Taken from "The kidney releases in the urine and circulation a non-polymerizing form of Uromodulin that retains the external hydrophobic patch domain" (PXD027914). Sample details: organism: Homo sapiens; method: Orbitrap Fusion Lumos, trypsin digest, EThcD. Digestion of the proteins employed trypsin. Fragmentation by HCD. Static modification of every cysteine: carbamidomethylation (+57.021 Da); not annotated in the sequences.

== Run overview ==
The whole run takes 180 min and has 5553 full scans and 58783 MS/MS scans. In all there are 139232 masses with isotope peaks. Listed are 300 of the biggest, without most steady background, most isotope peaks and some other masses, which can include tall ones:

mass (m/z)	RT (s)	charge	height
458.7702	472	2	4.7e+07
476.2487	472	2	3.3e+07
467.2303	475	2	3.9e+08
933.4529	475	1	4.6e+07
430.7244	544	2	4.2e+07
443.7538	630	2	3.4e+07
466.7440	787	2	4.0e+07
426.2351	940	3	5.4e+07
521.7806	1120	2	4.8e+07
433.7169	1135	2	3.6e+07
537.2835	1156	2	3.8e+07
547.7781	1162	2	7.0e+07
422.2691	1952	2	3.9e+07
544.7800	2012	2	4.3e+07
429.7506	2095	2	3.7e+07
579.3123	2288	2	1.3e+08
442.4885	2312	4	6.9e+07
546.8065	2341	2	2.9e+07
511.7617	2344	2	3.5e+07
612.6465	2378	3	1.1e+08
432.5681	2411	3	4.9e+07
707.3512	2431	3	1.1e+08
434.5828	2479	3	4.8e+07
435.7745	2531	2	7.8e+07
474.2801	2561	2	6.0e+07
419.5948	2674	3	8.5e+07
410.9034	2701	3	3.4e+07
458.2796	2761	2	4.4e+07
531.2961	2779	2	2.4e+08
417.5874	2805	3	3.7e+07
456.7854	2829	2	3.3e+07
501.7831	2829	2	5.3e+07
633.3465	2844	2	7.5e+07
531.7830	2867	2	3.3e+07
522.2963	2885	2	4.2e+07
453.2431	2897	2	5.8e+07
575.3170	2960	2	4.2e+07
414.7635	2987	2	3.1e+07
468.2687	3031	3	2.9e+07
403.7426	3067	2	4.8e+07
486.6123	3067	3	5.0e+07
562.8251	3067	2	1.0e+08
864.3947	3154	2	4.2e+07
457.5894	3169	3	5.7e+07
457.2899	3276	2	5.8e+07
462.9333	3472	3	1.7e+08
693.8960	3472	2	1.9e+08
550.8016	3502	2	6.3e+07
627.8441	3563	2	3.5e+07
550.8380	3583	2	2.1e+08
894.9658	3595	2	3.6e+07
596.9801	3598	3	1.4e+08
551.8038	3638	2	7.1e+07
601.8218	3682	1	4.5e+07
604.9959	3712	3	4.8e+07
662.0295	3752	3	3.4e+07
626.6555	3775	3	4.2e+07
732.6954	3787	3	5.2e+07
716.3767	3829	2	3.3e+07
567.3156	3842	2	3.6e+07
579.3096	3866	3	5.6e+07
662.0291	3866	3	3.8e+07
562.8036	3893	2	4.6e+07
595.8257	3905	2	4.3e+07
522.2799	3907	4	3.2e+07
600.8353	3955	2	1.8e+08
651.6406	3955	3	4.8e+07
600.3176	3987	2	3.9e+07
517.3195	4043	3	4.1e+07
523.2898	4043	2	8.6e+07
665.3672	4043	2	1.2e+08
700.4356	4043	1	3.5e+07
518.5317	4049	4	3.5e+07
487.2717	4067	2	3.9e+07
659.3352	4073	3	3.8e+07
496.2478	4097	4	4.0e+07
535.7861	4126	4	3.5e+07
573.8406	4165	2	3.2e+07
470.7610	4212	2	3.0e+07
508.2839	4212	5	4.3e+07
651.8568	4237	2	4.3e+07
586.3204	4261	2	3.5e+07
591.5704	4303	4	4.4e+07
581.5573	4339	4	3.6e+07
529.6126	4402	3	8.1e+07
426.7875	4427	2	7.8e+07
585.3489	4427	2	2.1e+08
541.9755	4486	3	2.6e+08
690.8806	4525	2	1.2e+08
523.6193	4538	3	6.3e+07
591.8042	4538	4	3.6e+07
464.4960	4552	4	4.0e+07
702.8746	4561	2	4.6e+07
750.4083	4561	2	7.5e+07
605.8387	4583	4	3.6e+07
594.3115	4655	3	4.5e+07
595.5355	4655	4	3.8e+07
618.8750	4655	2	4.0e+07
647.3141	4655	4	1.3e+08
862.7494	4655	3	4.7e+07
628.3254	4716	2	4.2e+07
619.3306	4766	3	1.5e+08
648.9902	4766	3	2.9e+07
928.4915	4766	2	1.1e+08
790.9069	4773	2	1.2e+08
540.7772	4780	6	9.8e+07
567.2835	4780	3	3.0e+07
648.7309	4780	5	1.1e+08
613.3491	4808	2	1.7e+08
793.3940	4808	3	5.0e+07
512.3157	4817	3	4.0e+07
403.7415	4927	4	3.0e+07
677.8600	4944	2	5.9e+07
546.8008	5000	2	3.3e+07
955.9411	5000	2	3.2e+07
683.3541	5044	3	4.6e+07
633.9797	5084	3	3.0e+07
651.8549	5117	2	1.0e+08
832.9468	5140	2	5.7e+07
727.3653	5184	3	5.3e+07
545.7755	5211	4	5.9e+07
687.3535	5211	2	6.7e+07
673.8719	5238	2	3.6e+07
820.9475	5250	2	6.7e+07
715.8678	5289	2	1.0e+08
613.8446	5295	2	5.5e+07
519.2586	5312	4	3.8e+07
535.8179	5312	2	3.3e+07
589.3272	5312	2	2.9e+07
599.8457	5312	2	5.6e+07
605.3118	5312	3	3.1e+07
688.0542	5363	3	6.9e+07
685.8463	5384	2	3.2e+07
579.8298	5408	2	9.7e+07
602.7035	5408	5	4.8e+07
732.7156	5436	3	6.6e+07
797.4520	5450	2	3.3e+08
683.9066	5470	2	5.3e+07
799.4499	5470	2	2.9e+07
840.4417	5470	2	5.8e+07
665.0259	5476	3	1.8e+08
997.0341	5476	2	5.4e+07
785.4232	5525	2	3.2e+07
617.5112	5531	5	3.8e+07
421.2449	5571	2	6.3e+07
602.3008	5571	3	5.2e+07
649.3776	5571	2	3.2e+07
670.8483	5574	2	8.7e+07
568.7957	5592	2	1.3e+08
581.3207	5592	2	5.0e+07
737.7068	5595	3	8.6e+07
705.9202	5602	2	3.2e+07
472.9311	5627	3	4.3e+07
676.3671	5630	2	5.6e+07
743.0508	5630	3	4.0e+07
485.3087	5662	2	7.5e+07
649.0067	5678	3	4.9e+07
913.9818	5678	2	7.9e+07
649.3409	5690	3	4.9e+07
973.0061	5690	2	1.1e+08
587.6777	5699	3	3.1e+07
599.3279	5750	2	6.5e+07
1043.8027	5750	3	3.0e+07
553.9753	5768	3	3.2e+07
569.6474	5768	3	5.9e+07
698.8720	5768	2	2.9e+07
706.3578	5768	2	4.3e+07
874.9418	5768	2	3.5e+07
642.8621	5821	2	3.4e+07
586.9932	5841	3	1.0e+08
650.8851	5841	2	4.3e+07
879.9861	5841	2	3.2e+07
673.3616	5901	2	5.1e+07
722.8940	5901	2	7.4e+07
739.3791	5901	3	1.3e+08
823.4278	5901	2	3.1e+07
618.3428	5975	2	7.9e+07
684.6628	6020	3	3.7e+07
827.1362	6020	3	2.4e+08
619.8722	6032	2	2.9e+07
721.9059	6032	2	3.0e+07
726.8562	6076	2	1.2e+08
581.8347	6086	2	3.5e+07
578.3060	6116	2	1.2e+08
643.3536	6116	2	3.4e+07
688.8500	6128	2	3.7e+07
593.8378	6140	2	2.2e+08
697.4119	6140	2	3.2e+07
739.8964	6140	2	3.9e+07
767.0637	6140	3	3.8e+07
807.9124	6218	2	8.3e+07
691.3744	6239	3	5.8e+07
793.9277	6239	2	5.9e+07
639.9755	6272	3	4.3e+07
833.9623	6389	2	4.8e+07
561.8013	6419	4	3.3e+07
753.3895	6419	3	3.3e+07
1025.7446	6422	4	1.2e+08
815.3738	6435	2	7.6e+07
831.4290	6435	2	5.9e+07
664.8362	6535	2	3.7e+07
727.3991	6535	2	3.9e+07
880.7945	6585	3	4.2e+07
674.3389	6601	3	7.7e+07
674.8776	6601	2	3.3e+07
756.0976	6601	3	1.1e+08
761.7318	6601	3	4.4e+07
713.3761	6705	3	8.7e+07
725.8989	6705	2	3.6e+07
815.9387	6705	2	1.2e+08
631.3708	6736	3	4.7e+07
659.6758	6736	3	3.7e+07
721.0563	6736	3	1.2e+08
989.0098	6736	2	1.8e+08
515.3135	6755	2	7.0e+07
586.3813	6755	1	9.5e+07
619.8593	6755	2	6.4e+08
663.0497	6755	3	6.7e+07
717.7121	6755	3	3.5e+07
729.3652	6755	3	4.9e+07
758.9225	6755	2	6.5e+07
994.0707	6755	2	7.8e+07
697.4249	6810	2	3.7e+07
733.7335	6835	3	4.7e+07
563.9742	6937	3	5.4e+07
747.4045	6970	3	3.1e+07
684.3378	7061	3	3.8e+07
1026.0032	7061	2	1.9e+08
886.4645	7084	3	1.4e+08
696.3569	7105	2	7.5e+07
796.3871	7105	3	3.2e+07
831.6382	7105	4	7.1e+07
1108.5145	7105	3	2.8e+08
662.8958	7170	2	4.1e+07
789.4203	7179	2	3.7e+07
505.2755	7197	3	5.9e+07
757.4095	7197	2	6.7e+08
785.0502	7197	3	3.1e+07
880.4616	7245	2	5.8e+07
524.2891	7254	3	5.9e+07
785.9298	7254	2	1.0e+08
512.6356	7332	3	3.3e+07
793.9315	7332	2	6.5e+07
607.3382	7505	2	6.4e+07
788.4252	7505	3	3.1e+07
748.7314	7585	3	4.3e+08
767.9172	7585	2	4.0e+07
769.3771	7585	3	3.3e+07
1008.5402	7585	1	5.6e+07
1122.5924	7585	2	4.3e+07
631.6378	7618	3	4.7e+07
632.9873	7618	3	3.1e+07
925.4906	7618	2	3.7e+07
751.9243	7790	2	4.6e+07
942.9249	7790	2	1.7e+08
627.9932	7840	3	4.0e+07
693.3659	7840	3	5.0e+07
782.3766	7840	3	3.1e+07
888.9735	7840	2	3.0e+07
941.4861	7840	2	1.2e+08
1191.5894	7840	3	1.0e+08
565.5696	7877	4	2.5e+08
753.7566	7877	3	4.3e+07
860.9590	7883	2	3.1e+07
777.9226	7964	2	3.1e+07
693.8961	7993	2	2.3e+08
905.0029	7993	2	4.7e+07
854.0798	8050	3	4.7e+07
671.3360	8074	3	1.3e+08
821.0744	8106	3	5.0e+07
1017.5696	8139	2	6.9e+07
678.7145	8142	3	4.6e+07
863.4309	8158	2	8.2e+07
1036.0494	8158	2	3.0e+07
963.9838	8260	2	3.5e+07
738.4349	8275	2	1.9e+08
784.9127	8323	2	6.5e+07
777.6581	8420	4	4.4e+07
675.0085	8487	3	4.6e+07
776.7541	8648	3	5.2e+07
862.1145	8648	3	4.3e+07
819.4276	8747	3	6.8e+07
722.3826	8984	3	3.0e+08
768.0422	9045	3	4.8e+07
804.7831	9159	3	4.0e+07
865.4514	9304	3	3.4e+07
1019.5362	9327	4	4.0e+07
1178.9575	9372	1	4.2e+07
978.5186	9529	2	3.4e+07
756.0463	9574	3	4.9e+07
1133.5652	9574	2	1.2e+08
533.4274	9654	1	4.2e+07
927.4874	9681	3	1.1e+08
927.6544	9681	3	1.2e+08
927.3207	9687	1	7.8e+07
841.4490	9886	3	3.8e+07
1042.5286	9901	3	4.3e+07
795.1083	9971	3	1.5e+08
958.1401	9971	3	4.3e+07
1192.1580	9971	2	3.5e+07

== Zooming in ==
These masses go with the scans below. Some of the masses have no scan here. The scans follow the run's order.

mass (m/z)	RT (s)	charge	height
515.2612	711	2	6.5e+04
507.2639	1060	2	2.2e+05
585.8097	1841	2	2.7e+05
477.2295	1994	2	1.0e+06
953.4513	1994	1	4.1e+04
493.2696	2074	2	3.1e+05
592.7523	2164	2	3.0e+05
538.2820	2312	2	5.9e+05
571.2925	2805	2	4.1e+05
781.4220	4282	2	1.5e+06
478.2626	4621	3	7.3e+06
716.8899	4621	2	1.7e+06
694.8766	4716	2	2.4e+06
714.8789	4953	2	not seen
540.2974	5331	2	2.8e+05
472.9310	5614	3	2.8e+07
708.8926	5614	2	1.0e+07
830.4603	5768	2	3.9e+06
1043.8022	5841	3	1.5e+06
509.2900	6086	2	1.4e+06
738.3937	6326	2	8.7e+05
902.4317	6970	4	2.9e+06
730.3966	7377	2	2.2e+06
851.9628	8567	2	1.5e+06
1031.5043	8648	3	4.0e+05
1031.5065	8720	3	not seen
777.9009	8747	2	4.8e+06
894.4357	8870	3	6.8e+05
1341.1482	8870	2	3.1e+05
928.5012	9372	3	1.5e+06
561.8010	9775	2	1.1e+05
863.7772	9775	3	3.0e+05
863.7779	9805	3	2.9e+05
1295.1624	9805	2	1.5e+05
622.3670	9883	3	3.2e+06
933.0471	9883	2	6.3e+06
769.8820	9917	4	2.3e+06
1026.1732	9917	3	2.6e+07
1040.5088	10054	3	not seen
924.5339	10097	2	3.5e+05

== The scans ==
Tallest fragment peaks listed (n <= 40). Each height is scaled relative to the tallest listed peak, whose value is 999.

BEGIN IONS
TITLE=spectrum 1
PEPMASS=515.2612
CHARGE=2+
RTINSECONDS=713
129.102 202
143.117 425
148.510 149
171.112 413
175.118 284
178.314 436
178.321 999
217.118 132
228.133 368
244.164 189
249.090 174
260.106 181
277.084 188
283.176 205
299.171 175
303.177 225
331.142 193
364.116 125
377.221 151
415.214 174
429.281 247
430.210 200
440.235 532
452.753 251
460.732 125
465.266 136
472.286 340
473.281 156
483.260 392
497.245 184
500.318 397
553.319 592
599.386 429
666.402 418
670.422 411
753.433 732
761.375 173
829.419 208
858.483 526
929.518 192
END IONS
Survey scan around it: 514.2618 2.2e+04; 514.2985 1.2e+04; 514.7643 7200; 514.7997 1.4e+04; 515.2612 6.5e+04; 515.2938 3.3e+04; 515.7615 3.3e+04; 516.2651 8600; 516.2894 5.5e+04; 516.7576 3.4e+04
First choice: M(+15.99)ESLLHQR - almost certain, 99%
Peak identities:
y(1)	175.118
a(2)	249.090
b(2)	277.084
y(2)	303.177
b(3)	364.116
y(6)++	377.221
y(3)	440.235
prec-CH4SO++	483.260
y(4)	553.319
y(5)	666.402
y(6)	753.433
Another precursor seems to contribute: VAGMAVAGKPK (2+, m/z 514.80): b(2) 171.112, b(3) 228.133, y(2) 244.164, y(4) 429.281, b(5) 430.210, y(5) 500.318, y(6) 599.386, y(7) 670.422, y(9) 858.483, y(10) 929.518

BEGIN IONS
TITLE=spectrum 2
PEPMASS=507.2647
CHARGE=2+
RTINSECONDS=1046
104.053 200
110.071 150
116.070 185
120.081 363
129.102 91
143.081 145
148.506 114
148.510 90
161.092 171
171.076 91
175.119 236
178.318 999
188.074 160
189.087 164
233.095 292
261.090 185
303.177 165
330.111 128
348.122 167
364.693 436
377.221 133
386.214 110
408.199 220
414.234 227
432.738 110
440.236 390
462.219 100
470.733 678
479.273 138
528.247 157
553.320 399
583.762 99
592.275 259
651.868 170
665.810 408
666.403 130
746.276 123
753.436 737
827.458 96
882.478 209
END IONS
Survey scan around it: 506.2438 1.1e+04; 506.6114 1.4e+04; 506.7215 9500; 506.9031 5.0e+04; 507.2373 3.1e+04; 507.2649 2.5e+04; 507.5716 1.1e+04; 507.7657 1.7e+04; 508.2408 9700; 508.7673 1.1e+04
Against scan 1, the neutral mass is about 15.99 Da lighter. Recurring here: scan 1's y(1), y(2), y(3), y(4), y(5), y(6) and y(6)++. Moved by the same mass: scan 1's b(2) to 261.090, b(3) to 348.122.
First choice: MESLLHQR - almost certain, 99%
Peak identities:
imm. M	104.053
imm. H	110.071
y(1)	175.119
a(2)	233.095
b(2)	261.090
y(2)	303.177
b(3)-H2O	330.111
b(3)	348.122
y(6)++	377.221
y(7)-H2O++	432.738
y(3)	440.236
y(4)	553.320
y(5)	666.403
y(6)	753.436
y(7)	882.478

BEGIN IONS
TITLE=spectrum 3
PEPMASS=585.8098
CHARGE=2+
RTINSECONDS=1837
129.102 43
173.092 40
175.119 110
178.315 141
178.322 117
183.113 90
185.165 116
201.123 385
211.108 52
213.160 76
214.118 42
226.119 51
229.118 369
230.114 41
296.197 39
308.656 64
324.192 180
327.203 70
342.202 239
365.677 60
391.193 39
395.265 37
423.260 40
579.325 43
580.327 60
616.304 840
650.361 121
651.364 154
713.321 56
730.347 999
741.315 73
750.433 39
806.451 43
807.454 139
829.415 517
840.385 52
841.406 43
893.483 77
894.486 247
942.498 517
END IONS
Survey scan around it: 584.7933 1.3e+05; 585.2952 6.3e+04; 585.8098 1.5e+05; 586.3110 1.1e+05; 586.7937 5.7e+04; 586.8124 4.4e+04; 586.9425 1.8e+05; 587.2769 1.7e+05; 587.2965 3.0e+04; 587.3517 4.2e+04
First choice: EVLVNPQSER - almost certain, 99%
Peak identities:
y(1)	175.119
VL-CO internal	185.165
a(2)	201.123
b(2)-H2O	211.108
VL internal	213.160
VN internal	214.118
PQ internal	226.119
b(2)	229.118
y(5)++	308.656
b(3)-H2O	324.192
LVN internal	327.203
b(3)	342.202
y(6)++	365.677
y(3)	391.193
b(4)-H2O	423.260
y(5)	616.304
y(6)-NH3	713.321
y(6)	730.347
y(7)	829.415
y(8)	942.498
Another precursor seems to contribute: GAM(+15.99)SGVAYIQR (2+, m/z 584.79): y(4) 579.325, y(5) 650.361, y(7) 806.451, y(8) 893.483

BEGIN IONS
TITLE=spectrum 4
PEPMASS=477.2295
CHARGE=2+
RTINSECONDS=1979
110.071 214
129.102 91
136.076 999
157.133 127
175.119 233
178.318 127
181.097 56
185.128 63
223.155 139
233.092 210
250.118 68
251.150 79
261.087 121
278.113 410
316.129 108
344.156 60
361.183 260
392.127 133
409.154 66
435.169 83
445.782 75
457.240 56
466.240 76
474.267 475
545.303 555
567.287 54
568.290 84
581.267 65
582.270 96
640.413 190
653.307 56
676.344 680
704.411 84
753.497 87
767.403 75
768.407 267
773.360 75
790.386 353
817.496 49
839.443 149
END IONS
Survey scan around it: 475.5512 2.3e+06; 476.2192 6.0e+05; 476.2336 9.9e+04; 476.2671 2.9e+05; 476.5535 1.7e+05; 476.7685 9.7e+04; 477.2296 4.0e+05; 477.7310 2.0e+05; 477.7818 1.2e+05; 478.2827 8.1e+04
First choice: YNMALGER - almost certain, 99%
Peak identities:
imm. Y	136.076
AL-CO internal	157.133
y(1)	175.119
AL internal	185.128
a(2)	250.118
b(2)-NH3	261.087
b(2)	278.113
y(3)-NH3	344.156
y(3)	361.183
b(3)-NH3	392.127
b(3)	409.154
y(4)-NH3	457.240
y(4)	474.267
y(5)	545.303
y(6)	676.344
y(7)-NH3	773.360
y(7)	790.386

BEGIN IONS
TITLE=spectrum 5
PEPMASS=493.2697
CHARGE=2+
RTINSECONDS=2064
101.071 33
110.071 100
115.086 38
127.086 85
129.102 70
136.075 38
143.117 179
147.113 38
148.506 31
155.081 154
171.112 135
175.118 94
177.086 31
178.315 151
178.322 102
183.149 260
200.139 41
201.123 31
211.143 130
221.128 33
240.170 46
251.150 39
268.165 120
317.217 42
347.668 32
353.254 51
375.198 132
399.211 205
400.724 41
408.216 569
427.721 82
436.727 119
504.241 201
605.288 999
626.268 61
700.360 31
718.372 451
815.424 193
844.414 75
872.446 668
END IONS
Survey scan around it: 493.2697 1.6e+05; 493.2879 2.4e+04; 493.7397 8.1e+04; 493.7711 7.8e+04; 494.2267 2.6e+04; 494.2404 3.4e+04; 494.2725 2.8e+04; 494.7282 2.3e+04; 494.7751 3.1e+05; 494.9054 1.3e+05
First choice: IGPLTEAER - almost certain, 99%
Peak identities:
GP-CO internal	127.086
a(2)	143.117
GP internal	155.081
b(2)	171.112
y(1)	175.118
PL-CO internal	183.149
PL internal	211.143
a(3)	240.170
b(3)	268.165
y(3)	375.198
y(7)-H2O++	399.211
y(7)++	408.216
y(8)-H2O++	427.721
y(8)++	436.727
y(4)	504.241
y(5)	605.288
y(6)-H2O	700.360
y(6)	718.372
y(7)	815.424
y(8)	872.446

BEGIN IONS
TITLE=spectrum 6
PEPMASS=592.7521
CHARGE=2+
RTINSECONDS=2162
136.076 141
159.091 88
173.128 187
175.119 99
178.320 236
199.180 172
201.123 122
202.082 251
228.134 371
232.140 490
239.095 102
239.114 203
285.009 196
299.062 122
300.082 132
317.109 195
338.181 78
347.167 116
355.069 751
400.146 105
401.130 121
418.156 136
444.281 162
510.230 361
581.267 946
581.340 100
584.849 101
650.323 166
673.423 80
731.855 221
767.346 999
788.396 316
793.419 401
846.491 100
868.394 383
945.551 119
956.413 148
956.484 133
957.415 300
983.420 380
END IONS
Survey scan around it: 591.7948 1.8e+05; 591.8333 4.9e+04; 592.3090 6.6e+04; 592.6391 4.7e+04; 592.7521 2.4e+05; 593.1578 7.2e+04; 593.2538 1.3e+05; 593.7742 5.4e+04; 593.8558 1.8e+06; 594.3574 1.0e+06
First choice: SNDTWAYDGR - almost certain, 99%
Peak identities:
imm. Y	136.076
imm. W	159.091
y(1)	175.119
b(2)	202.082
y(2)	232.140
b(3)-NH3	300.082
b(3)	317.109
y(3)	347.167
b(4)-H2O	400.146
b(4)-NH3	401.130
b(4)	418.156
y(4)	510.230
y(5)	581.267
y(6)	767.346
y(7)	868.394
y(8)	983.420
Another precursor seems to contribute: LNYPDHPSLK (2+, m/z 592.31): b(2) 228.134, y(4) 444.281, y(5) 581.340, y(7) 793.419, y(8) 956.484

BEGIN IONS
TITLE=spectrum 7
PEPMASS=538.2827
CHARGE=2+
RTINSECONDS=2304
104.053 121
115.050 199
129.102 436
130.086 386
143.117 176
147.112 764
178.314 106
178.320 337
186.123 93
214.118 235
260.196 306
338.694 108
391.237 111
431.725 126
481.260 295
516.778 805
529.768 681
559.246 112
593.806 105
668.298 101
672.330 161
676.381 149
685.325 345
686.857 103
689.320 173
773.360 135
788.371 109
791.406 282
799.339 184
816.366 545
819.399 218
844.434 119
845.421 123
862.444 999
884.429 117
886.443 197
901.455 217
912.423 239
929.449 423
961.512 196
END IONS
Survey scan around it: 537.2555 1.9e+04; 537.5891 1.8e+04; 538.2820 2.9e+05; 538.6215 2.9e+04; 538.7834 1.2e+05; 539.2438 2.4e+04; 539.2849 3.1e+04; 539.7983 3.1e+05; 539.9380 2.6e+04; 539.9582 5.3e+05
First choice: NVAVETMVGR - more likely than not, 65%
Peak identities:
imm. M	104.053
a(2)	186.123
b(2)	214.118
y(8)++	431.725
y(9)++	481.260
prec-NH3++	529.768
y(7)	791.406
y(8)-NH3	845.421
y(8)	862.444
y(9)	961.512

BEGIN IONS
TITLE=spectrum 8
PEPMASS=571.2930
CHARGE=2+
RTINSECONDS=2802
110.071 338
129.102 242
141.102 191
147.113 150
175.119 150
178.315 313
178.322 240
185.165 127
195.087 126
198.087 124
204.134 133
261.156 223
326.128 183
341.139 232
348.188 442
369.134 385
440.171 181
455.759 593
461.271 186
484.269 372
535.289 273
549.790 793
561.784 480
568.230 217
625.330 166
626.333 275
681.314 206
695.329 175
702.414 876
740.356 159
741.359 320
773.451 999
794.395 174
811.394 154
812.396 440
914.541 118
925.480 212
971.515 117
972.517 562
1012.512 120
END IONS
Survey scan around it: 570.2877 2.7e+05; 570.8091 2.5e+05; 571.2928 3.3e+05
First choice: (+43.01)-MGHAGAIISGGK - highly likely, 90%
Peak identities:
imm. H	110.071
y(1)-H2O	129.102
y(1)	147.113
GH internal	195.087
y(2)	204.134
y(3)	261.156
a(3)	341.139
y(4)	348.188
b(3)	369.134
b(4)	440.171
y(10)++	455.759
y(5)	461.271
y(11)++	484.269
b(6)	568.230
b(7)	681.314
y(8)	702.414
y(9)	773.451
b(8)	794.395

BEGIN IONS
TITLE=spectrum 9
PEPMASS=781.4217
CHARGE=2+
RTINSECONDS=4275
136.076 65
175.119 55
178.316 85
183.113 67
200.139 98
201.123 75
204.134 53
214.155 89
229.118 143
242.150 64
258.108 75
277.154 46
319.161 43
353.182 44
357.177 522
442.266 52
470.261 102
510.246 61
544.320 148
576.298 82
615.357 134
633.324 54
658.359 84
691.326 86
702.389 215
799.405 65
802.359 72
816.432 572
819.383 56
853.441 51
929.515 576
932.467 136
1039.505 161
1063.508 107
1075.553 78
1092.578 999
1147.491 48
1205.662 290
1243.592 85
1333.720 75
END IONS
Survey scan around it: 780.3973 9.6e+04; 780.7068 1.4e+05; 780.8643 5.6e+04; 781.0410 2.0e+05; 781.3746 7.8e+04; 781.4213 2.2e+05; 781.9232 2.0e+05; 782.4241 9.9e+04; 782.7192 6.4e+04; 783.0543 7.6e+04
First choice: VEQIYLNSAGAQLR - almost certain, 99%
Peak identities:
imm. Y	136.076
y(1)	175.119
a(2)	201.123
QI-CO internal	214.155
b(2)	229.118
QI internal	242.150
EQ internal	258.108
IY internal	277.154
b(3)	357.177
a(4)	442.266
b(4)	470.261
y(5)	544.320
y(6)	615.357
b(5)	633.324
y(12)-H2O++	658.359
y(7)	702.389
y(8)-NH3	799.405
y(8)	816.432
y(9)	929.515
y(10)	1092.578
y(11)	1205.662
y(12)	1333.720
Another precursor seems to contribute: QVETDGKEYNIMLQDGTVDGK (3+, m/z 780.71): y(2) 204.134, y(3) 319.161, y(6) 576.298, y(7) 691.326, y(8) 819.383, y(9) 932.467, y(10) 1063.508

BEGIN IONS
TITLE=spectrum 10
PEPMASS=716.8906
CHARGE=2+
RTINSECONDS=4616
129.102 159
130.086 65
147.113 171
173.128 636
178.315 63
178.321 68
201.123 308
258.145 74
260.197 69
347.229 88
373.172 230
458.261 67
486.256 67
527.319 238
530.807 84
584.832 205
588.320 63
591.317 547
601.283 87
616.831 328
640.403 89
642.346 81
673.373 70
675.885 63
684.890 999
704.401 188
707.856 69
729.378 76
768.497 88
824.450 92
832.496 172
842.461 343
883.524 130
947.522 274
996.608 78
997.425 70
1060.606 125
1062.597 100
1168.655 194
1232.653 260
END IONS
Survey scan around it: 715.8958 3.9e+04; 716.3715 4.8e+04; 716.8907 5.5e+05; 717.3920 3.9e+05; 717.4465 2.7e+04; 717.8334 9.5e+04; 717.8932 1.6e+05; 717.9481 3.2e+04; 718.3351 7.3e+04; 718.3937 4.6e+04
First choice: SLGDLDKLPM(+15.99)SLK - almost certain, 99%
Peak identities:
y(1)-H2O	129.102
y(1)-NH3	130.086
y(1)	147.113
a(2)	173.128
b(2)	201.123
b(3)	258.145
y(2)	260.197
y(3)	347.229
b(4)	373.172
a(5)	458.261
b(5)	486.256
y(5)-CH4SO	527.319
y(9)++	530.807
y(11)-CH4SO++	584.832
y(10)++	588.320
y(5)	591.317
b(6)	601.283
y(11)++	616.831
y(6)-CH4SO	640.403
y(12)++	673.373
prec-CH4SO++	684.890
y(6)	704.401
b(7)	729.378
y(7)-CH4SO	768.497
b(8)-H2O	824.450
y(7)	832.496
b(8)	842.461
y(8)-CH4SO	883.524
y(8)	947.522
y(9)-CH4SO	996.608
y(9)	1060.606
y(11)-CH4SO	1168.655
y(11)	1232.653

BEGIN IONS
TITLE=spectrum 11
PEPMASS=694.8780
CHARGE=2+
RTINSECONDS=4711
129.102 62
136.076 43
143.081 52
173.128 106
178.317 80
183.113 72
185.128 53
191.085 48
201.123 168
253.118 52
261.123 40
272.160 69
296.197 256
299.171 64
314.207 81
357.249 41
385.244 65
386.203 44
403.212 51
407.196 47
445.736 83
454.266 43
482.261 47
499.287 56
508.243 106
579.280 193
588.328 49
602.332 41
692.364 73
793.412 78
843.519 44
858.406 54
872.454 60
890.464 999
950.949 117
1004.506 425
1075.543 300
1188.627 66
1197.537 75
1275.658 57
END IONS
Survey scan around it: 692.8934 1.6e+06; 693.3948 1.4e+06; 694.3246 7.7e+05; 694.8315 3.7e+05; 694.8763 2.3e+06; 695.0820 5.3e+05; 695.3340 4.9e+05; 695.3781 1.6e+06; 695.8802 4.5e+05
First choice: LSLANPTIATMEK - more likely than not, 75%; alternatively ISLANPTIATMEK - less likely, 25%
The sequence fits with Ile and with Leu.
Peak identities (top candidate):
y(1)-H2O	129.102
a(2)	173.128
b(2)-H2O	183.113
LA internal	185.128
b(2)	201.123
SLA internal	272.160
b(3)-H2O	296.197
LAN internal	299.171
b(3)	314.207
a(4)	357.249
b(4)	385.244
SLAN internal	386.203
y(3)	407.196
y(8)++	445.736
b(5)-NH3	482.261
b(5)	499.287
y(4)	508.243
y(5)	579.280
y(6)	692.364
y(7)	793.412
y(8)-H2O	872.454
y(8)	890.464
y(9)	1004.506
y(10)	1075.543
y(11)	1188.627
y(12)	1275.658

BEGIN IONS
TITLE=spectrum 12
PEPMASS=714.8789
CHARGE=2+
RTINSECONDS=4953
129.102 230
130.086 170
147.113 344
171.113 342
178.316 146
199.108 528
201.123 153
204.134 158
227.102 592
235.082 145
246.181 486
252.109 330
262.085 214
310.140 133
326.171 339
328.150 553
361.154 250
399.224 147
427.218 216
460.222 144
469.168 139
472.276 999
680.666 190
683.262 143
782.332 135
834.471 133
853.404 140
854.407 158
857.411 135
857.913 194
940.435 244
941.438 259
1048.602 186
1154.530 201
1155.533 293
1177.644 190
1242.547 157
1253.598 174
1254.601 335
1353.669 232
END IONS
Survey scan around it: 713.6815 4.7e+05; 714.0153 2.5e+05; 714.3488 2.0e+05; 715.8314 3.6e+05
First choice: NHETLGEFLALGK - highly likely, 90%
Peak identities:
y(1)-H2O	129.102
y(1)-NH3	130.086
y(1)	147.113
y(2)	204.134
b(2)-NH3	235.082
b(2)	252.109
y(8)	834.471
y(10)	1048.602
y(11)	1177.644

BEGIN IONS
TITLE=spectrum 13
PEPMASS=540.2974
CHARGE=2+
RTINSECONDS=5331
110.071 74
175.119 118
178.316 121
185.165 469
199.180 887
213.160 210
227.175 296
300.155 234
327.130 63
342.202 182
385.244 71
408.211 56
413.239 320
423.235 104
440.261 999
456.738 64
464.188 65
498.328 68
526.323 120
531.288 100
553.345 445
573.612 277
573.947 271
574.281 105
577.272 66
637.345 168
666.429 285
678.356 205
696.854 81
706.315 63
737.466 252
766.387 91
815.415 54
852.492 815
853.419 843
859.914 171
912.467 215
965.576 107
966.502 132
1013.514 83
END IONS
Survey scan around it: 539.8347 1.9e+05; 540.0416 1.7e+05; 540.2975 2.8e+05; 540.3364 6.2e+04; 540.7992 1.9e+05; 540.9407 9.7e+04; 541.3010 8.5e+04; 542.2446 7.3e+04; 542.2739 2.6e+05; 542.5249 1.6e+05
First choice: LLSEWYLR - almost certain, 99%
Peak identities:
y(1)	175.119
a(2)	199.180
b(2)	227.175
prec-H2O++	531.288
y(4)	637.345
y(5)	766.387
y(6)	853.419
y(7)	966.502
Another precursor seems to contribute: ILDALLPPAR (2+, m/z 539.84): b(3) 342.202, b(4) 413.239, y(4) 440.261, b(5) 526.323, y(5) 553.345, y(6) 666.429, y(7) 737.466, y(8) 852.492, y(9) 965.576

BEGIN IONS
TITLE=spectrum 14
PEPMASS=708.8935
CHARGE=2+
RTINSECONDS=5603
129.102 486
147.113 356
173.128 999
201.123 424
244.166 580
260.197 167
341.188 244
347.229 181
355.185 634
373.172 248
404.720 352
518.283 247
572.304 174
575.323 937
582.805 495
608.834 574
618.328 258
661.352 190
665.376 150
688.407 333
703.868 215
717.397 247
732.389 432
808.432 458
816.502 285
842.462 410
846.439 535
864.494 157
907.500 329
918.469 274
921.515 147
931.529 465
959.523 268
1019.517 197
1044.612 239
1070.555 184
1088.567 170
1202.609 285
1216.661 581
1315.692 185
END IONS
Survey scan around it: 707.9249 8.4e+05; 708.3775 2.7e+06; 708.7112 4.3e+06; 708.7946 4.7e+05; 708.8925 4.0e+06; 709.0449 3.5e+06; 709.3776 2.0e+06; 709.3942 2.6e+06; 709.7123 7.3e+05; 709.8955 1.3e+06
Against scan 10, the neutral mass is about 15.99 Da lighter. The peaks in common include scan 10's b(2), b(4), b(8), y(1), y(2) and y(3). Shifted by that mass: that scan's y(5) to 575.323, y(6) to 688.407, y(7) to 816.502, y(8) to 931.529, y(9) to 1044.612.
First choice: SLGDLDKLPMSLK - almost certain, 99%
Peak identities:
y(1)-H2O	129.102
y(1)	147.113
a(2)	173.128
b(2)	201.123
y(2)	260.197
y(3)	347.229
b(4)	373.172
y(5)	575.323
y(11)++	608.834
y(12)++	665.376
y(6)	688.407
y(7)	816.502
b(8)	842.462
y(8)	931.529
y(9)	1044.612
b(10)	1070.555
y(11)	1216.661
Another precursor seems to contribute: KGGEISHVLNEIEVTCLPK (3+, m/z 708.38): y(2) 244.166, b(6) 572.304, y(5) 618.328, y(6) 717.397, b(8) 808.432, y(7) 846.439, b(9) 921.515, y(8) 959.523, y(9) 1088.567, y(10) 1202.609, y(11) 1315.692

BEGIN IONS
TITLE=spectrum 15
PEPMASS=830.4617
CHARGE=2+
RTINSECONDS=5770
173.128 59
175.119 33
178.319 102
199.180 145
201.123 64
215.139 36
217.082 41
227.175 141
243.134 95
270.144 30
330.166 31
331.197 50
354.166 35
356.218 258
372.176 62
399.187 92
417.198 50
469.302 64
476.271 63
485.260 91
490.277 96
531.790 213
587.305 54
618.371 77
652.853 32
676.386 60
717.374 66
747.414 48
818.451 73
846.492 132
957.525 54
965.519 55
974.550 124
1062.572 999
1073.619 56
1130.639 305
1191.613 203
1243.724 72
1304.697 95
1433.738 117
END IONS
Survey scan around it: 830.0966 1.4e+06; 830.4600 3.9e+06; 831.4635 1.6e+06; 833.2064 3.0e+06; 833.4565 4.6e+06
First choice: LIELEPFAEKPAFR - about even, 50%; alternatively LLELEPFAEKPAFR - about even, 50%
The sequence fits with Ile and with Leu.
Peak identities (top candidate):
y(1)	175.119
a(2)	199.180
IE-CO internal	215.139
b(2)	227.175
IE internal	243.134
ELE-H2O internal	354.166
b(3)	356.218
ELE internal	372.176
b(4)	469.302
IELE internal	485.260
y(4)	490.277
y(9)++	531.790
y(10)-H2O++	587.305
y(5)	618.371
y(11)++	652.853
y(12)++	717.374
y(6)	747.414
y(7)	818.451
y(8)	965.519
y(9)	1062.572
y(10)	1191.613
y(11)	1304.697
y(12)	1433.738

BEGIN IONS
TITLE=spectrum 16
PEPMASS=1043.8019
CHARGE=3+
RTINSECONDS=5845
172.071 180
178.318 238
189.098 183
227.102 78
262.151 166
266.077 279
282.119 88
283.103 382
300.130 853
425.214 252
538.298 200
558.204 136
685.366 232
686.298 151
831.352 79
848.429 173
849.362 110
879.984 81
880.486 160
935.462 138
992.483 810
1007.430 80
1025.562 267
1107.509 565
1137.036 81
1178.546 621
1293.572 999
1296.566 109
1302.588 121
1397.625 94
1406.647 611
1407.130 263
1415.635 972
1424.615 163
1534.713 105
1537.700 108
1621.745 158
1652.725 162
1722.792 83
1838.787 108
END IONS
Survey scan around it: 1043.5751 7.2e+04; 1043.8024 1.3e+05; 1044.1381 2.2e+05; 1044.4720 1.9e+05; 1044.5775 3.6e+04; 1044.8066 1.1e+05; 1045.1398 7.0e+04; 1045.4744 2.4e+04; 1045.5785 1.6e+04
First choice: unassigned

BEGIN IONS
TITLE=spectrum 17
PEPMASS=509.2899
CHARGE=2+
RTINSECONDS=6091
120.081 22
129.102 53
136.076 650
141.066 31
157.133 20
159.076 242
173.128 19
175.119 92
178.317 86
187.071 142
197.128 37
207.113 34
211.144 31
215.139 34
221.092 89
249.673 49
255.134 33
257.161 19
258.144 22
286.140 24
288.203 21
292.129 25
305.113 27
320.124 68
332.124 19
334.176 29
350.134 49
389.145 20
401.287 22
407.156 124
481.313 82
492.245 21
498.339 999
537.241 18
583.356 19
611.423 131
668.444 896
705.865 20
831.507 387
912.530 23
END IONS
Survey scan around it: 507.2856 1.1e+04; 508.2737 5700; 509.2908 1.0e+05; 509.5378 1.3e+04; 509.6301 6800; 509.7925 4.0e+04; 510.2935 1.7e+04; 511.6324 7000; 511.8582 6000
First choice: DAYGLPLLR - almost certain, 99%
Peak identities:
imm. Y	136.076
a(2)	159.076
y(1)	175.119
b(2)	187.071
LP internal	211.144
YG internal	221.092
y(4)++	249.673
y(2)	288.203
AYG internal	292.129
b(3)-H2O	332.124
YGL internal	334.176
b(3)	350.134
b(4)-H2O	389.145
y(3)	401.287
b(4)	407.156
y(4)-NH3	481.313
y(4)	498.339
y(5)	611.423
y(6)	668.444
y(7)	831.507

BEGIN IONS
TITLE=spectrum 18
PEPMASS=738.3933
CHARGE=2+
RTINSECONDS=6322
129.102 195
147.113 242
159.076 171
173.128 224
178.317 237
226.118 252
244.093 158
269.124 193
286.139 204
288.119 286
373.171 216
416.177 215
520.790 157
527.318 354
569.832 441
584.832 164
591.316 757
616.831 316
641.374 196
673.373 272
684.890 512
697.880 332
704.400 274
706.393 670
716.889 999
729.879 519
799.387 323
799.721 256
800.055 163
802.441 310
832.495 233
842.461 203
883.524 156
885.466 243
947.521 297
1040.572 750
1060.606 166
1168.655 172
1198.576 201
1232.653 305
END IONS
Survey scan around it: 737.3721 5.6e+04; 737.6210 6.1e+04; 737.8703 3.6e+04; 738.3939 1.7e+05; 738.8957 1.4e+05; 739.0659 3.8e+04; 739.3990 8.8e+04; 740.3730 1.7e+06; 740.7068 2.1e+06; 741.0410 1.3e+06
Compared with scan 10, the neutral mass is about 43.01 Da heavier. The peaks in common include that scan's y(5), y(6), y(7), y(8), y(9), y(11), y(11)++ and y(12)++. Moved by the same mass: scan 10's b(4) to 416.177, b(8) to 885.466.
First choice: (+43.01)-SLGDLDKLPM(+15.99)SLK - highly likely, 90%
Peak identities:
y(1)-H2O	129.102
y(1)	147.113
b(2)-H2O	226.118
LGD internal	286.139
b(4)	416.177
y(5)-CH4SO	527.318
y(11)-CH4SO++	584.832
y(5)	591.316
y(11)++	616.831
y(12)-CH4SO++	641.374
y(12)++	673.373
y(6)	704.400
prec-CH4SO++	706.393
prec-NH3++	729.879
y(7)	832.495
y(8)-CH4SO	883.524
b(8)	885.466
y(8)	947.521
y(9)	1060.606
y(11)-CH4SO	1168.655
b(11)-H2O	1198.576
y(11)	1232.653

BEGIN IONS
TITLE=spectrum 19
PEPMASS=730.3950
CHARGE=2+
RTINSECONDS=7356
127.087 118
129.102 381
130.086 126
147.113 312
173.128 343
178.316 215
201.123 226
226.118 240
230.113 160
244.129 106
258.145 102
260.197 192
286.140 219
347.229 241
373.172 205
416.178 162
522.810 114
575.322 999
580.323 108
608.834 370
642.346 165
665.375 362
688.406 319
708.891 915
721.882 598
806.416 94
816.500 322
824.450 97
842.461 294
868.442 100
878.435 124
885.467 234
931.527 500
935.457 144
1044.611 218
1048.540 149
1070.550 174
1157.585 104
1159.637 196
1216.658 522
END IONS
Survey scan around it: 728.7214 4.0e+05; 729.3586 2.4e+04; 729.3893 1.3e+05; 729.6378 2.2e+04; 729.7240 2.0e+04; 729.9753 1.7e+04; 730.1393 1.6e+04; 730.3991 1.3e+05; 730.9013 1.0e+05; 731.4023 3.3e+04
Relative to scan 18, the neutral mass is about 16.00 Da lighter. Shared peaks include scan 18's b(4), b(8) and y(1). Shifted by that mass: that scan's y(5) to 575.322, y(6) to 688.406, y(7) to 816.500, y(8) to 931.527, y(9) to 1044.611.
First choice: (+43.01)-SLGDLDKLPMSLK - highly likely, 85%
Peak identities:
y(1)-H2O	129.102
y(1)-NH3	130.086
y(1)	147.113
SL-CO internal	173.128
SL internal	201.123
b(2)-H2O	226.118
b(2)	244.129
y(2)	260.197
LGD internal	286.140
y(3)	347.229
b(4)	416.178
y(9)++	522.810
y(5)	575.322
y(10)++	580.323
y(11)++	608.834
y(12)++	665.375
y(6)	688.406
prec-NH3++	721.882
y(7)	816.500
b(8)-NH3	868.442
b(8)	885.467
y(8)	931.527
y(9)	1044.611
y(10)	1159.637
y(11)	1216.658

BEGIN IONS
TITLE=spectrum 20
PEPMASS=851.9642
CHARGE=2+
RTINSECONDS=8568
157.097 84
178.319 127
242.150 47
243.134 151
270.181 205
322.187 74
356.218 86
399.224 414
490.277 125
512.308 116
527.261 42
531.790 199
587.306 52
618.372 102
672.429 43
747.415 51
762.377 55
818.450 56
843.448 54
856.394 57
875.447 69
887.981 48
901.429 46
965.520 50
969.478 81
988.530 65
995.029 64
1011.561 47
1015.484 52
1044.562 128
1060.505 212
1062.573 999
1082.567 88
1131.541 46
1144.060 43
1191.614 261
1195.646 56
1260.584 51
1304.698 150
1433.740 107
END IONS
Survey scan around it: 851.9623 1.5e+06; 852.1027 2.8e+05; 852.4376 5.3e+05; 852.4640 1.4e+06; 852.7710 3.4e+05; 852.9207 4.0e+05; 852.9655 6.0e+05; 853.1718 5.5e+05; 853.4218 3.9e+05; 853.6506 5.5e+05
First choice: (+43.01)-LIELEPFAEKPAFR - about even, 45%; alternatively (+43.01)-LLELEPFAEKPAFR - about even, 45%
The sequence fits with Ile and with Leu.
Peak identities (top candidate):
b(1)	157.097
IE internal	243.134
b(2)	270.181
y(2)	322.187
IEL internal	356.218
b(3)	399.224
y(4)	490.277
b(4)	512.308
y(9)++	531.790
y(10)-H2O++	587.306
y(5)	618.372
y(6)	747.415
y(7)	818.450
prec-NH3++	843.448
y(8)	965.520
y(9)-H2O	1044.562
y(9)	1062.573
y(10)	1191.614
b(10)-H2O	1195.646
y(11)	1304.698
y(12)	1433.740

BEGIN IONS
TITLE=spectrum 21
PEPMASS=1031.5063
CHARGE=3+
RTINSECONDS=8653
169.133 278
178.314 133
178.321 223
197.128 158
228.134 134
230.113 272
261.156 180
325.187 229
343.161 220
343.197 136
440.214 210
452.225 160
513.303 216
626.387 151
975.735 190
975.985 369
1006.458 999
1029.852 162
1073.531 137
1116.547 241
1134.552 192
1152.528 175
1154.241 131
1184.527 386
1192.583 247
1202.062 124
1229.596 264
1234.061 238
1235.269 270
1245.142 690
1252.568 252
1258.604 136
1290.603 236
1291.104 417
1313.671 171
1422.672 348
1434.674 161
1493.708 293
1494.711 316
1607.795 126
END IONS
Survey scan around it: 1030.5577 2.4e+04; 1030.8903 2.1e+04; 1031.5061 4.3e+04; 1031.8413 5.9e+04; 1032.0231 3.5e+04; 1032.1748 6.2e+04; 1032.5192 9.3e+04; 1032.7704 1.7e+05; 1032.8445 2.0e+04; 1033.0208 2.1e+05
First choice: AVTQLLVSDLQEM(+15.99)VDNWKPNVEDNYR - highly likely, 90%
Peak identities:
TQL-H2O internal	325.187
NVE internal	343.161
TQL internal	343.197
PNVE internal	440.214
y(3)	452.225
b(5)	513.303
b(6)	626.387
y(8)	1006.458
y(9)-H2O	1116.547
y(9)	1134.552
y(19)-CH4SO++	1152.528
y(19)++	1184.527
y(20)-CH4SO++	1202.062
y(20)++	1234.061
y(21)-CH4SO++	1258.604
y(21)++	1290.603
y(21)++ isotope	1291.104
y(11)	1434.674

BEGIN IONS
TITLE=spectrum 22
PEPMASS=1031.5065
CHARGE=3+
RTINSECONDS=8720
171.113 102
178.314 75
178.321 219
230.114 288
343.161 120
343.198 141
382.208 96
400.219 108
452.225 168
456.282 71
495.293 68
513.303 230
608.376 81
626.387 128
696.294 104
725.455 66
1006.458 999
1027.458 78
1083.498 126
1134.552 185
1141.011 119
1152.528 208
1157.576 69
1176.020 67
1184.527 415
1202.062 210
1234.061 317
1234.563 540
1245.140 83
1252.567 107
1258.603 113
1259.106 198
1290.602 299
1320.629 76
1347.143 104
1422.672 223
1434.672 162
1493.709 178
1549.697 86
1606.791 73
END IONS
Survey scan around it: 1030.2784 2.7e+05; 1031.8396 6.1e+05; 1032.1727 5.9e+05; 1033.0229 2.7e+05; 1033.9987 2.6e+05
Same precursor as scan 21. The peaks in common include that scan's b(6), y(3), y(8), y(9), y(11), y(19)++, y(20)++ and y(21)++.
First choice: AVTQLLVSDLQEM(+15.99)VDNWKPNVEDNYR - almost certain, 99%
Peak identities:
b(2)	171.113
TQ internal	230.114
NVE internal	343.161
TQL internal	343.198
b(4)-H2O	382.208
b(4)	400.219
y(3)	452.225
TQLL internal	456.282
b(5)-H2O	495.293
b(5)	513.303
b(6)-H2O	608.376
b(6)	626.387
y(5)	696.294
b(7)	725.455
y(8)	1006.458
y(17)++	1083.498
y(9)	1134.552
y(18)++	1141.011
y(19)-CH4SO++	1152.528
y(19)-NH3++	1176.020
y(19)++	1184.527
y(20)-CH4SO++	1202.062
y(20)++	1234.061
y(20)++ isotope	1234.563
y(21)-CH4SO++	1258.603
y(21)-CH4SO++ isotope	1259.106
y(21)++	1290.602
y(10)	1320.629
y(22)++	1347.143
y(11)	1434.672
y(12)	1549.697

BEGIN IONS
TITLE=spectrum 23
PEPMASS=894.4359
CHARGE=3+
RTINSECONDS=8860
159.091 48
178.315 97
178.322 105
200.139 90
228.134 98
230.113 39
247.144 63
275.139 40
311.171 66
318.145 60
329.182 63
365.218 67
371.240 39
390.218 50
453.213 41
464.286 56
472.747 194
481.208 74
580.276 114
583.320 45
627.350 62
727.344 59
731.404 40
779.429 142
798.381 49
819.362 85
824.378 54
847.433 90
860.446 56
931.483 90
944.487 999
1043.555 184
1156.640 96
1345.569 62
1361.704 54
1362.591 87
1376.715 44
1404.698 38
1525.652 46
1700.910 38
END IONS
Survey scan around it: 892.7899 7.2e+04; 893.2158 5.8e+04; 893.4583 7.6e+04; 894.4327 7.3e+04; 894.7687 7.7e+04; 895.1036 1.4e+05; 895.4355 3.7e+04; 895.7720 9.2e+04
First choice: NLTFGNGDPNSTSGYLVPGYYVFAK - almost certain, 99%
Peak identities:
a(2)	200.139
b(2)	228.134
VF internal	247.144
b(3)-H2O	311.171
PGY internal	318.145
b(3)	329.182
y(3)	365.218
y(4)	464.286
y(8)++	472.747
PGYY internal	481.208
PGYYV internal	580.276
y(5)	627.350
PGYYVF internal	727.344
b(8)	819.362
y(7)	847.433
y(8)	944.487
y(9)	1043.555
y(10)	1156.640
b(14)-NH3	1345.569
b(14)	1362.591
y(12)	1376.715
b(15)	1525.652

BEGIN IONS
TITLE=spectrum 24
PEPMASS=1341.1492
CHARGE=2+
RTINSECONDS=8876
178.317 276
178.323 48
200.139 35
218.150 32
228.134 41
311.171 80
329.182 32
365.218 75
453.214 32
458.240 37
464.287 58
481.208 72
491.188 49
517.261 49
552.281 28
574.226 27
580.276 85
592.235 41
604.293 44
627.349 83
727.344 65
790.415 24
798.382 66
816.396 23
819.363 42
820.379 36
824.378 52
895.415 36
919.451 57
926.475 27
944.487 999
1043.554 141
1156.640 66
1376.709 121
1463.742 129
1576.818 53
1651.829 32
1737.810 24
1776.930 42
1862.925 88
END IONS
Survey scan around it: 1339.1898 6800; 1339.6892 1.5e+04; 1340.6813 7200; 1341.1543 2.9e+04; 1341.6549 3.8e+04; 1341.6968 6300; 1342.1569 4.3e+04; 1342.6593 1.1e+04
The same neutral mass as scan 23, in a different charge state and at about the same time. Shared peaks include that scan's b(3), b(8), y(3), y(4), y(5), y(8), y(9) and y(10).
First choice: NLTFGNGDPNSTSGYLVPGYYVFAK - almost certain, 99%
Peak identities:
a(2)	200.139
y(2)	218.150
b(2)	228.134
b(3)-H2O	311.171
b(3)	329.182
y(3)	365.218
b(4)-H2O	458.240
y(4)	464.287
PGYY internal	481.208
PGYYV internal	580.276
y(5)	627.349
PGYYVF internal	727.344
y(6)	790.415
b(8)	819.363
y(8)	944.487
y(9)	1043.554
y(10)	1156.640
y(15)	1651.829
b(17)	1737.810
y(17)	1862.925

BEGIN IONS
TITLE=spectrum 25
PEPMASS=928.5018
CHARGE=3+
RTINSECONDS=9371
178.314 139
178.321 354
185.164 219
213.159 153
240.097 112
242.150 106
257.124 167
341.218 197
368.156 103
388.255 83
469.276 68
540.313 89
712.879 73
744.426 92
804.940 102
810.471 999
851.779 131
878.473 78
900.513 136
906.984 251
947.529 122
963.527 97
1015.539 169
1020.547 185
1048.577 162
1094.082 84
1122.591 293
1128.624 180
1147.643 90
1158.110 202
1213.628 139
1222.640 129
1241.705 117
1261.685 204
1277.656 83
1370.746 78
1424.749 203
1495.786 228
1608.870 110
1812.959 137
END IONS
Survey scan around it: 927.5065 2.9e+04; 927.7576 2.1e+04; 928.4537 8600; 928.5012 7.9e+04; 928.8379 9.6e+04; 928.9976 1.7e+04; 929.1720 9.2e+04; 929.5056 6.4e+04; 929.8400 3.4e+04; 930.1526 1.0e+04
First choice: VLQQAGFNLGFLAYNVTHPPLDQLK - almost certain, 99%
Peak identities:
a(2)	185.164
b(2)	213.159
LQ internal	242.150
QQ internal	257.124
b(3)	341.218
y(3)	388.255
b(4)	469.276
b(5)	540.313
y(12)++	712.879
y(14)++	804.940
y(7)	810.471
y(15)++	878.473
y(16)++	906.984
y(8)	947.529
y(17)++	963.527
y(18)++	1020.547
y(9)	1048.577
y(19)++	1094.082
y(20)++	1122.591
y(10)	1147.643
y(21)++	1158.110
y(22)-NH3++	1213.628
y(11)	1261.685
y(23)-NH3++	1277.656
y(12)	1424.749
y(13)	1495.786
y(14)	1608.870
y(16)	1812.959

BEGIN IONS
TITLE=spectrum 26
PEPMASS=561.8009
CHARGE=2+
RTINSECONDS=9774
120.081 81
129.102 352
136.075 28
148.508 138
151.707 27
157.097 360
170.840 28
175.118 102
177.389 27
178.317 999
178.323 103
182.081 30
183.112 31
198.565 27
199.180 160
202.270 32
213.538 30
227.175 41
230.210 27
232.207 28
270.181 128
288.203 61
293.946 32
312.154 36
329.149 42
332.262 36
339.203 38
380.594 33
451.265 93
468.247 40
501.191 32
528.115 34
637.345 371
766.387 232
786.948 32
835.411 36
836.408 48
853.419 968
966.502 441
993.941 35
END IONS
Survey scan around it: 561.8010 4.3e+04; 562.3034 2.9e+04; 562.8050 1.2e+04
Against scan 13, this peptide measures about 43.01 Da heavier. The peaks in common include that scan's y(1), y(4), y(5), y(6) and y(7). Moved by the same mass: that scan's b(2) to 270.181.
First choice: (+43.01)-LLSEWYLR - highly likely, 90%
Peak identities:
a(1)	129.102
imm. Y	136.075
b(1)	157.097
y(1)	175.118
b(2)	270.181
y(2)	288.203
b(3)-H2O	339.203
y(3)	451.265
b(4)-H2O	468.247
y(4)	637.345
y(5)	766.387
y(6)	853.419
y(7)	966.502

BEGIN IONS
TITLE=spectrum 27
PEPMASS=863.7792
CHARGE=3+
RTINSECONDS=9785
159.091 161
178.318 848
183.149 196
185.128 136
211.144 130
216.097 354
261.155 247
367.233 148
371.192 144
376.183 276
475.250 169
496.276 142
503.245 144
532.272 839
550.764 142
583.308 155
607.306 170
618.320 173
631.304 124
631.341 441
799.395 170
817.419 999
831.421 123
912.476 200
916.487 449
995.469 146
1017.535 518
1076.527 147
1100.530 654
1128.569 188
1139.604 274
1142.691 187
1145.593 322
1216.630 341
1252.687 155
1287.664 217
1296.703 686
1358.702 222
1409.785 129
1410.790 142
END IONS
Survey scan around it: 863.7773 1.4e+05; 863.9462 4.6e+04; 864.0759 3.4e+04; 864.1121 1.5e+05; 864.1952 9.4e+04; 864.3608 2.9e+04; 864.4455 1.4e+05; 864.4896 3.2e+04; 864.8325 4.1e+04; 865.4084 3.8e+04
First choice: SQSSLQSLEASLAAAQTVWVGVDNK - almost certain, 99%
Peak identities:
imm. W	159.091
LA internal	185.128
b(2)	216.097
y(2)	261.155
VGVD internal	371.192
y(3)	376.183
y(4)	475.250
b(5)	503.245
y(5)	532.272
b(6)	631.304
y(6)	631.341
y(7)	817.419
b(8)	831.421
y(8)	916.487
y(9)	1017.535
b(11)-H2O	1100.530
y(10)-NH3	1128.569
y(10)	1145.593
y(11)	1216.630
y(12)	1287.664
y(13)	1358.702

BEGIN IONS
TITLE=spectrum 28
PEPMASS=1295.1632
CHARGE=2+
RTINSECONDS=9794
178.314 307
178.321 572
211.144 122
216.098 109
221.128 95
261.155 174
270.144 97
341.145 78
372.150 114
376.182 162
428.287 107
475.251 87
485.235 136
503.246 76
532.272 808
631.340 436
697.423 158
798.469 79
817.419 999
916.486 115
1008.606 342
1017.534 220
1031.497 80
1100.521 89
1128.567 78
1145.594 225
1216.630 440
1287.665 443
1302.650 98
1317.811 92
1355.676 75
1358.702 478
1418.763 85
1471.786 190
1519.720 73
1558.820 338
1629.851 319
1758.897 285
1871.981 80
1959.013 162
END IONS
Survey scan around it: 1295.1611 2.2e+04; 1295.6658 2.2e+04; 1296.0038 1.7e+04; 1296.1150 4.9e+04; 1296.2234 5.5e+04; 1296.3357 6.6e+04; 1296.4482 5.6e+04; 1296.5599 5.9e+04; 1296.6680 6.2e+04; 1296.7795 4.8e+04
The same neutral mass as scan 27, at another charge and at about the same time. Recurring here: that scan's y(6), y(7), y(8), y(9), y(10), y(11), y(12) and y(13).
First choice: SQSSLQSLEASLAAAQTVWVGVDNK - almost certain, 99%
Peak identities:
b(2)	216.098
y(2)	261.155
b(4)-H2O	372.150
y(3)	376.182
y(4)	475.251
b(5)-H2O	485.235
b(5)	503.246
y(5)	532.272
y(6)	631.340
y(7)	817.419
y(8)	916.486
y(9)	1017.534
b(10)	1031.497
b(11)-H2O	1100.521
y(10)-NH3	1128.567
y(10)	1145.594
y(11)	1216.630
y(12)	1287.665
b(13)	1302.650
b(14)-H2O	1355.676
y(13)	1358.702
y(14)	1471.786
y(15)	1558.820
y(16)	1629.851
y(17)	1758.897
y(18)	1871.981

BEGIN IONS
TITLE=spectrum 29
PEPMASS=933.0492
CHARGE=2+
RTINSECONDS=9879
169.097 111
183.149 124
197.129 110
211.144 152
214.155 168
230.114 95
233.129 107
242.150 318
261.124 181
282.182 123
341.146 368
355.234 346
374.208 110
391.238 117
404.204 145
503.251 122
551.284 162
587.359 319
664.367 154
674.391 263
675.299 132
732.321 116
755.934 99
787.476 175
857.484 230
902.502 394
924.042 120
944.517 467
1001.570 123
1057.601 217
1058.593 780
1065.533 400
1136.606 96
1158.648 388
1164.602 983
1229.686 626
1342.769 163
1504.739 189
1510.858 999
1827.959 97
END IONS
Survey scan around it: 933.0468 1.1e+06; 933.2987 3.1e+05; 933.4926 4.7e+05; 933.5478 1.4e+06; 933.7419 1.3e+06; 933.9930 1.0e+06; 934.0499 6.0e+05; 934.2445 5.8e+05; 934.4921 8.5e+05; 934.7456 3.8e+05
First choice: QLLPAIATLSGGLAELAAR - highly likely, 90%
Peak identities:
a(2)	214.155
b(2)	242.150
LPA internal	282.182
b(3)	355.234
y(16)++	755.934
y(9)	857.484
prec-H2O++	924.042
y(10)	944.517
y(11)	1057.601
y(12)	1158.648
y(13)	1229.686
y(14)	1342.769
y(16)	1510.858
Another precursor seems to contribute: ITVNADHSLNVPDQPIIPYIEGDGIGVDISPVMIK (4+, m/z 933.24): y(3) 391.238, y(5) 587.359, y(6) 674.391, y(7) 787.476, y(8) 902.502, y(9) 1001.570, y(10) 1058.593, b(10) 1065.533, b(11) 1164.602, b(14) 1504.739, b(17) 1827.959

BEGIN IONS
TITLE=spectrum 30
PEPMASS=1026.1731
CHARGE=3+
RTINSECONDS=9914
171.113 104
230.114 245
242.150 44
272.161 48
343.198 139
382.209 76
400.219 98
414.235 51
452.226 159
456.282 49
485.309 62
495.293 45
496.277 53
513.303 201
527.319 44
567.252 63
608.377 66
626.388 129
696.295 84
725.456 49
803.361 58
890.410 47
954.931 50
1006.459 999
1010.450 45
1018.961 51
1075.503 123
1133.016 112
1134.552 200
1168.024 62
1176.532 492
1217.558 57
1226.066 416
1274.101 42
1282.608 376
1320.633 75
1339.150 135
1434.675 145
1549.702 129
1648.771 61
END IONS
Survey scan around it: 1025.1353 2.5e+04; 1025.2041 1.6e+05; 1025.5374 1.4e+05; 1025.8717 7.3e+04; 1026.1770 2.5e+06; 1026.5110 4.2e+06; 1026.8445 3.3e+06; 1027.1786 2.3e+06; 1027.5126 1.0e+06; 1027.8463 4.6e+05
Against scan 21, this peptide measures about 16.00 Da lighter. Shared peaks include scan 21's b(5), b(6), y(3), y(8), y(9) and y(11). Moved by the same mass, divided by the ion's charge: scan 21's y(19)++ to 1176.532, y(20)++ to 1226.066, y(21)++ to 1282.608.
First choice: AVTQLLVSDLQEMVDNWKPNVEDNYR - almost certain, 99%
Peak identities:
b(2)	171.113
TQ internal	230.114
QL internal	242.150
b(3)	272.161
TQL internal	343.198
b(4)-H2O	382.209
b(4)	400.219
y(3)	452.226
TQLL internal	456.282
a(5)	485.309
b(5)-H2O	495.293
b(5)-NH3	496.277
b(5)	513.303
y(4)	567.252
b(6)-H2O	608.377
b(6)	626.388
y(5)	696.295
b(7)	725.456
y(14)++	890.410
y(15)++	954.931
y(8)	1006.459
y(16)-NH3++	1010.450
y(16)++	1018.961
y(17)++	1075.503
y(18)++	1133.016
y(9)	1134.552
y(19)-NH3++	1168.024
y(19)++	1176.532
y(20)-NH3++	1217.558
y(20)++	1226.066
y(21)-NH3++	1274.101
y(21)++	1282.608
y(10)	1320.633
y(22)++	1339.150
y(11)	1434.675
y(12)	1549.702
y(13)	1648.771

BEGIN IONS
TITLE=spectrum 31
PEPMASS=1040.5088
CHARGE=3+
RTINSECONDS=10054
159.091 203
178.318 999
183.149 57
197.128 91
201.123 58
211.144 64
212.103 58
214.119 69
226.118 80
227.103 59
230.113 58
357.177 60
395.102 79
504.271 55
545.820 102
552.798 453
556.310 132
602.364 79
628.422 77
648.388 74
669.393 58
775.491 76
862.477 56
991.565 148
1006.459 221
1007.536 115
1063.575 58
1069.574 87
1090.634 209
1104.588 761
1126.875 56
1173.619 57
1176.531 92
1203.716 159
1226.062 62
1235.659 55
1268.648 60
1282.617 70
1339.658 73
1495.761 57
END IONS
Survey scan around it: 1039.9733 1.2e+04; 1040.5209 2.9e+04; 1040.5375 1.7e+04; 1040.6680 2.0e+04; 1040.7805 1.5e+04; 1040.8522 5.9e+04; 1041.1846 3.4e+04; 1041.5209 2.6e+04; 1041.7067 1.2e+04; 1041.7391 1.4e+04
First choice: (+43.01)-AVTQLLVSDLQEMVDNWKPNVEDNYR - less likely, 30%
Peak identities:
imm. W	159.091
b(2)	214.119
b(5)	556.310
b(6)	669.393
y(8)	1006.459
y(19)++	1176.531
y(20)++	1226.062
y(21)++	1282.617

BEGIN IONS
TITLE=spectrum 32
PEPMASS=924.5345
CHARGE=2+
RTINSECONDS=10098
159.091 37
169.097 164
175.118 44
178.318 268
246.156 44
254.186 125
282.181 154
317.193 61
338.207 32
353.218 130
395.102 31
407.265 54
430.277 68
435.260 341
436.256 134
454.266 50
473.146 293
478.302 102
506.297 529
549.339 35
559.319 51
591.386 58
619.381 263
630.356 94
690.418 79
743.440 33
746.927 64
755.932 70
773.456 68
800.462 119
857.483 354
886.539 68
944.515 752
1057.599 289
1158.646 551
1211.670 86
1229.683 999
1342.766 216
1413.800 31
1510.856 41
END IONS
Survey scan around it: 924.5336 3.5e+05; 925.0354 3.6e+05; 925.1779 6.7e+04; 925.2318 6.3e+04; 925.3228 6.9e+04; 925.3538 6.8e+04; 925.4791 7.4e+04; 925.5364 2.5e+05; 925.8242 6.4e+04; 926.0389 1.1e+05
Against scan 29, the neutral mass is about 17.03 Da lighter. Shared peaks include scan 29's y(9), y(10), y(11), y(12), y(13), y(14), y(16) and y(16)++. Shifted by that mass: scan 29's b(3) to 338.207.
First choice: (-17.03)-QLLPAIATLSGGLAELAAR - almost certain, 99%
Peak identities:
PA internal	169.097
y(1)	175.118
y(2)	246.156
LPA internal	282.181
y(3)	317.193
b(3)	338.207
PAIA internal	353.218
a(4)	407.265
y(4)	430.277
b(4)	435.260
PAIAT internal	454.266
a(5)	478.302
b(5)	506.297
y(5)	559.319
a(6)	591.386
b(6)	619.381
y(6)	630.356
b(7)	690.418
y(7)	743.440
y(16)-H2O++	746.927
y(16)++	755.932
b(8)-H2O	773.456
y(8)	800.462
y(9)	857.483
b(9)-H2O	886.539
y(10)	944.515
y(11)	1057.599
y(12)	1158.646
y(13)-H2O	1211.670
y(13)	1229.683
y(14)	1342.766
y(15)	1413.800
y(16)	1510.856

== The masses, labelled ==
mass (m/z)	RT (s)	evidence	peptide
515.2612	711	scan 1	M(+15.99)ESLLHQR
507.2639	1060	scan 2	MESLLHQR
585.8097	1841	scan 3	EVLVNPQSER
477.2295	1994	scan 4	YNMALGER
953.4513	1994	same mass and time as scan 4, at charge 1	YNMALGER
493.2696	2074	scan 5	IGPLTEAER
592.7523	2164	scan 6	SNDTWAYDGR
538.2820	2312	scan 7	NVAVETMVGR (uncertain)
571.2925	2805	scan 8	(+43.01)-MGHAGAIISGGK
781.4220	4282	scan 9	VEQIYLNSAGAQLR
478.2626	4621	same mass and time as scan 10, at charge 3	SLGDLDKLPM(+15.99)SLK
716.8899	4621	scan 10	SLGDLDKLPM(+15.99)SLK
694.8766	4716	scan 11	LSLANPTIATMEK (I or L uncertain)
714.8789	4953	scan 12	NHETLGEFLALGK
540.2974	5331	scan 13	LLSEWYLR
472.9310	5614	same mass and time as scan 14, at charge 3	SLGDLDKLPMSLK
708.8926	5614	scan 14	SLGDLDKLPMSLK
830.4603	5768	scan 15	LIELEPFAEKPAFR (I or L uncertain)
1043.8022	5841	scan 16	unknown
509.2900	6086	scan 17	DAYGLPLLR
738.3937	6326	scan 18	(+43.01)-SLGDLDKLPM(+15.99)SLK
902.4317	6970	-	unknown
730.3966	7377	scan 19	(+43.01)-SLGDLDKLPMSLK
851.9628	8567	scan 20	(+43.01)-LIELEPFAEKPAFR (I or L uncertain)
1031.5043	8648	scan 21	AVTQLLVSDLQEM(+15.99)VDNWKPNVEDNYR
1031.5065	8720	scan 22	AVTQLLVSDLQEM(+15.99)VDNWKPNVEDNYR
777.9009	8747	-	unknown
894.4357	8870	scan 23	NLTFGNGDPNSTSGYLVPGYYVFAK
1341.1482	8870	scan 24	NLTFGNGDPNSTSGYLVPGYYVFAK
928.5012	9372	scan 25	VLQQAGFNLGFLAYNVTHPPLDQLK
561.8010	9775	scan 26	(+43.01)-LLSEWYLR
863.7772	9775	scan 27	SQSSLQSLEASLAAAQTVWVGVDNK
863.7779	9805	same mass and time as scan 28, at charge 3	SQSSLQSLEASLAAAQTVWVGVDNK
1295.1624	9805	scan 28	SQSSLQSLEASLAAAQTVWVGVDNK
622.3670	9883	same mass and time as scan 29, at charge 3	QLLPAIATLSGGLAELAAR
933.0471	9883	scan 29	QLLPAIATLSGGLAELAAR
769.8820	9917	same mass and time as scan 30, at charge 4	AVTQLLVSDLQEMVDNWKPNVEDNYR
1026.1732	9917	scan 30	AVTQLLVSDLQEMVDNWKPNVEDNYR
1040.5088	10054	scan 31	(+43.01)-AVTQLLVSDLQEMVDNWKPNVEDNYR (only a guess)
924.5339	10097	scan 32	(-17.03)-QLLPAIATLSGGLAELAAR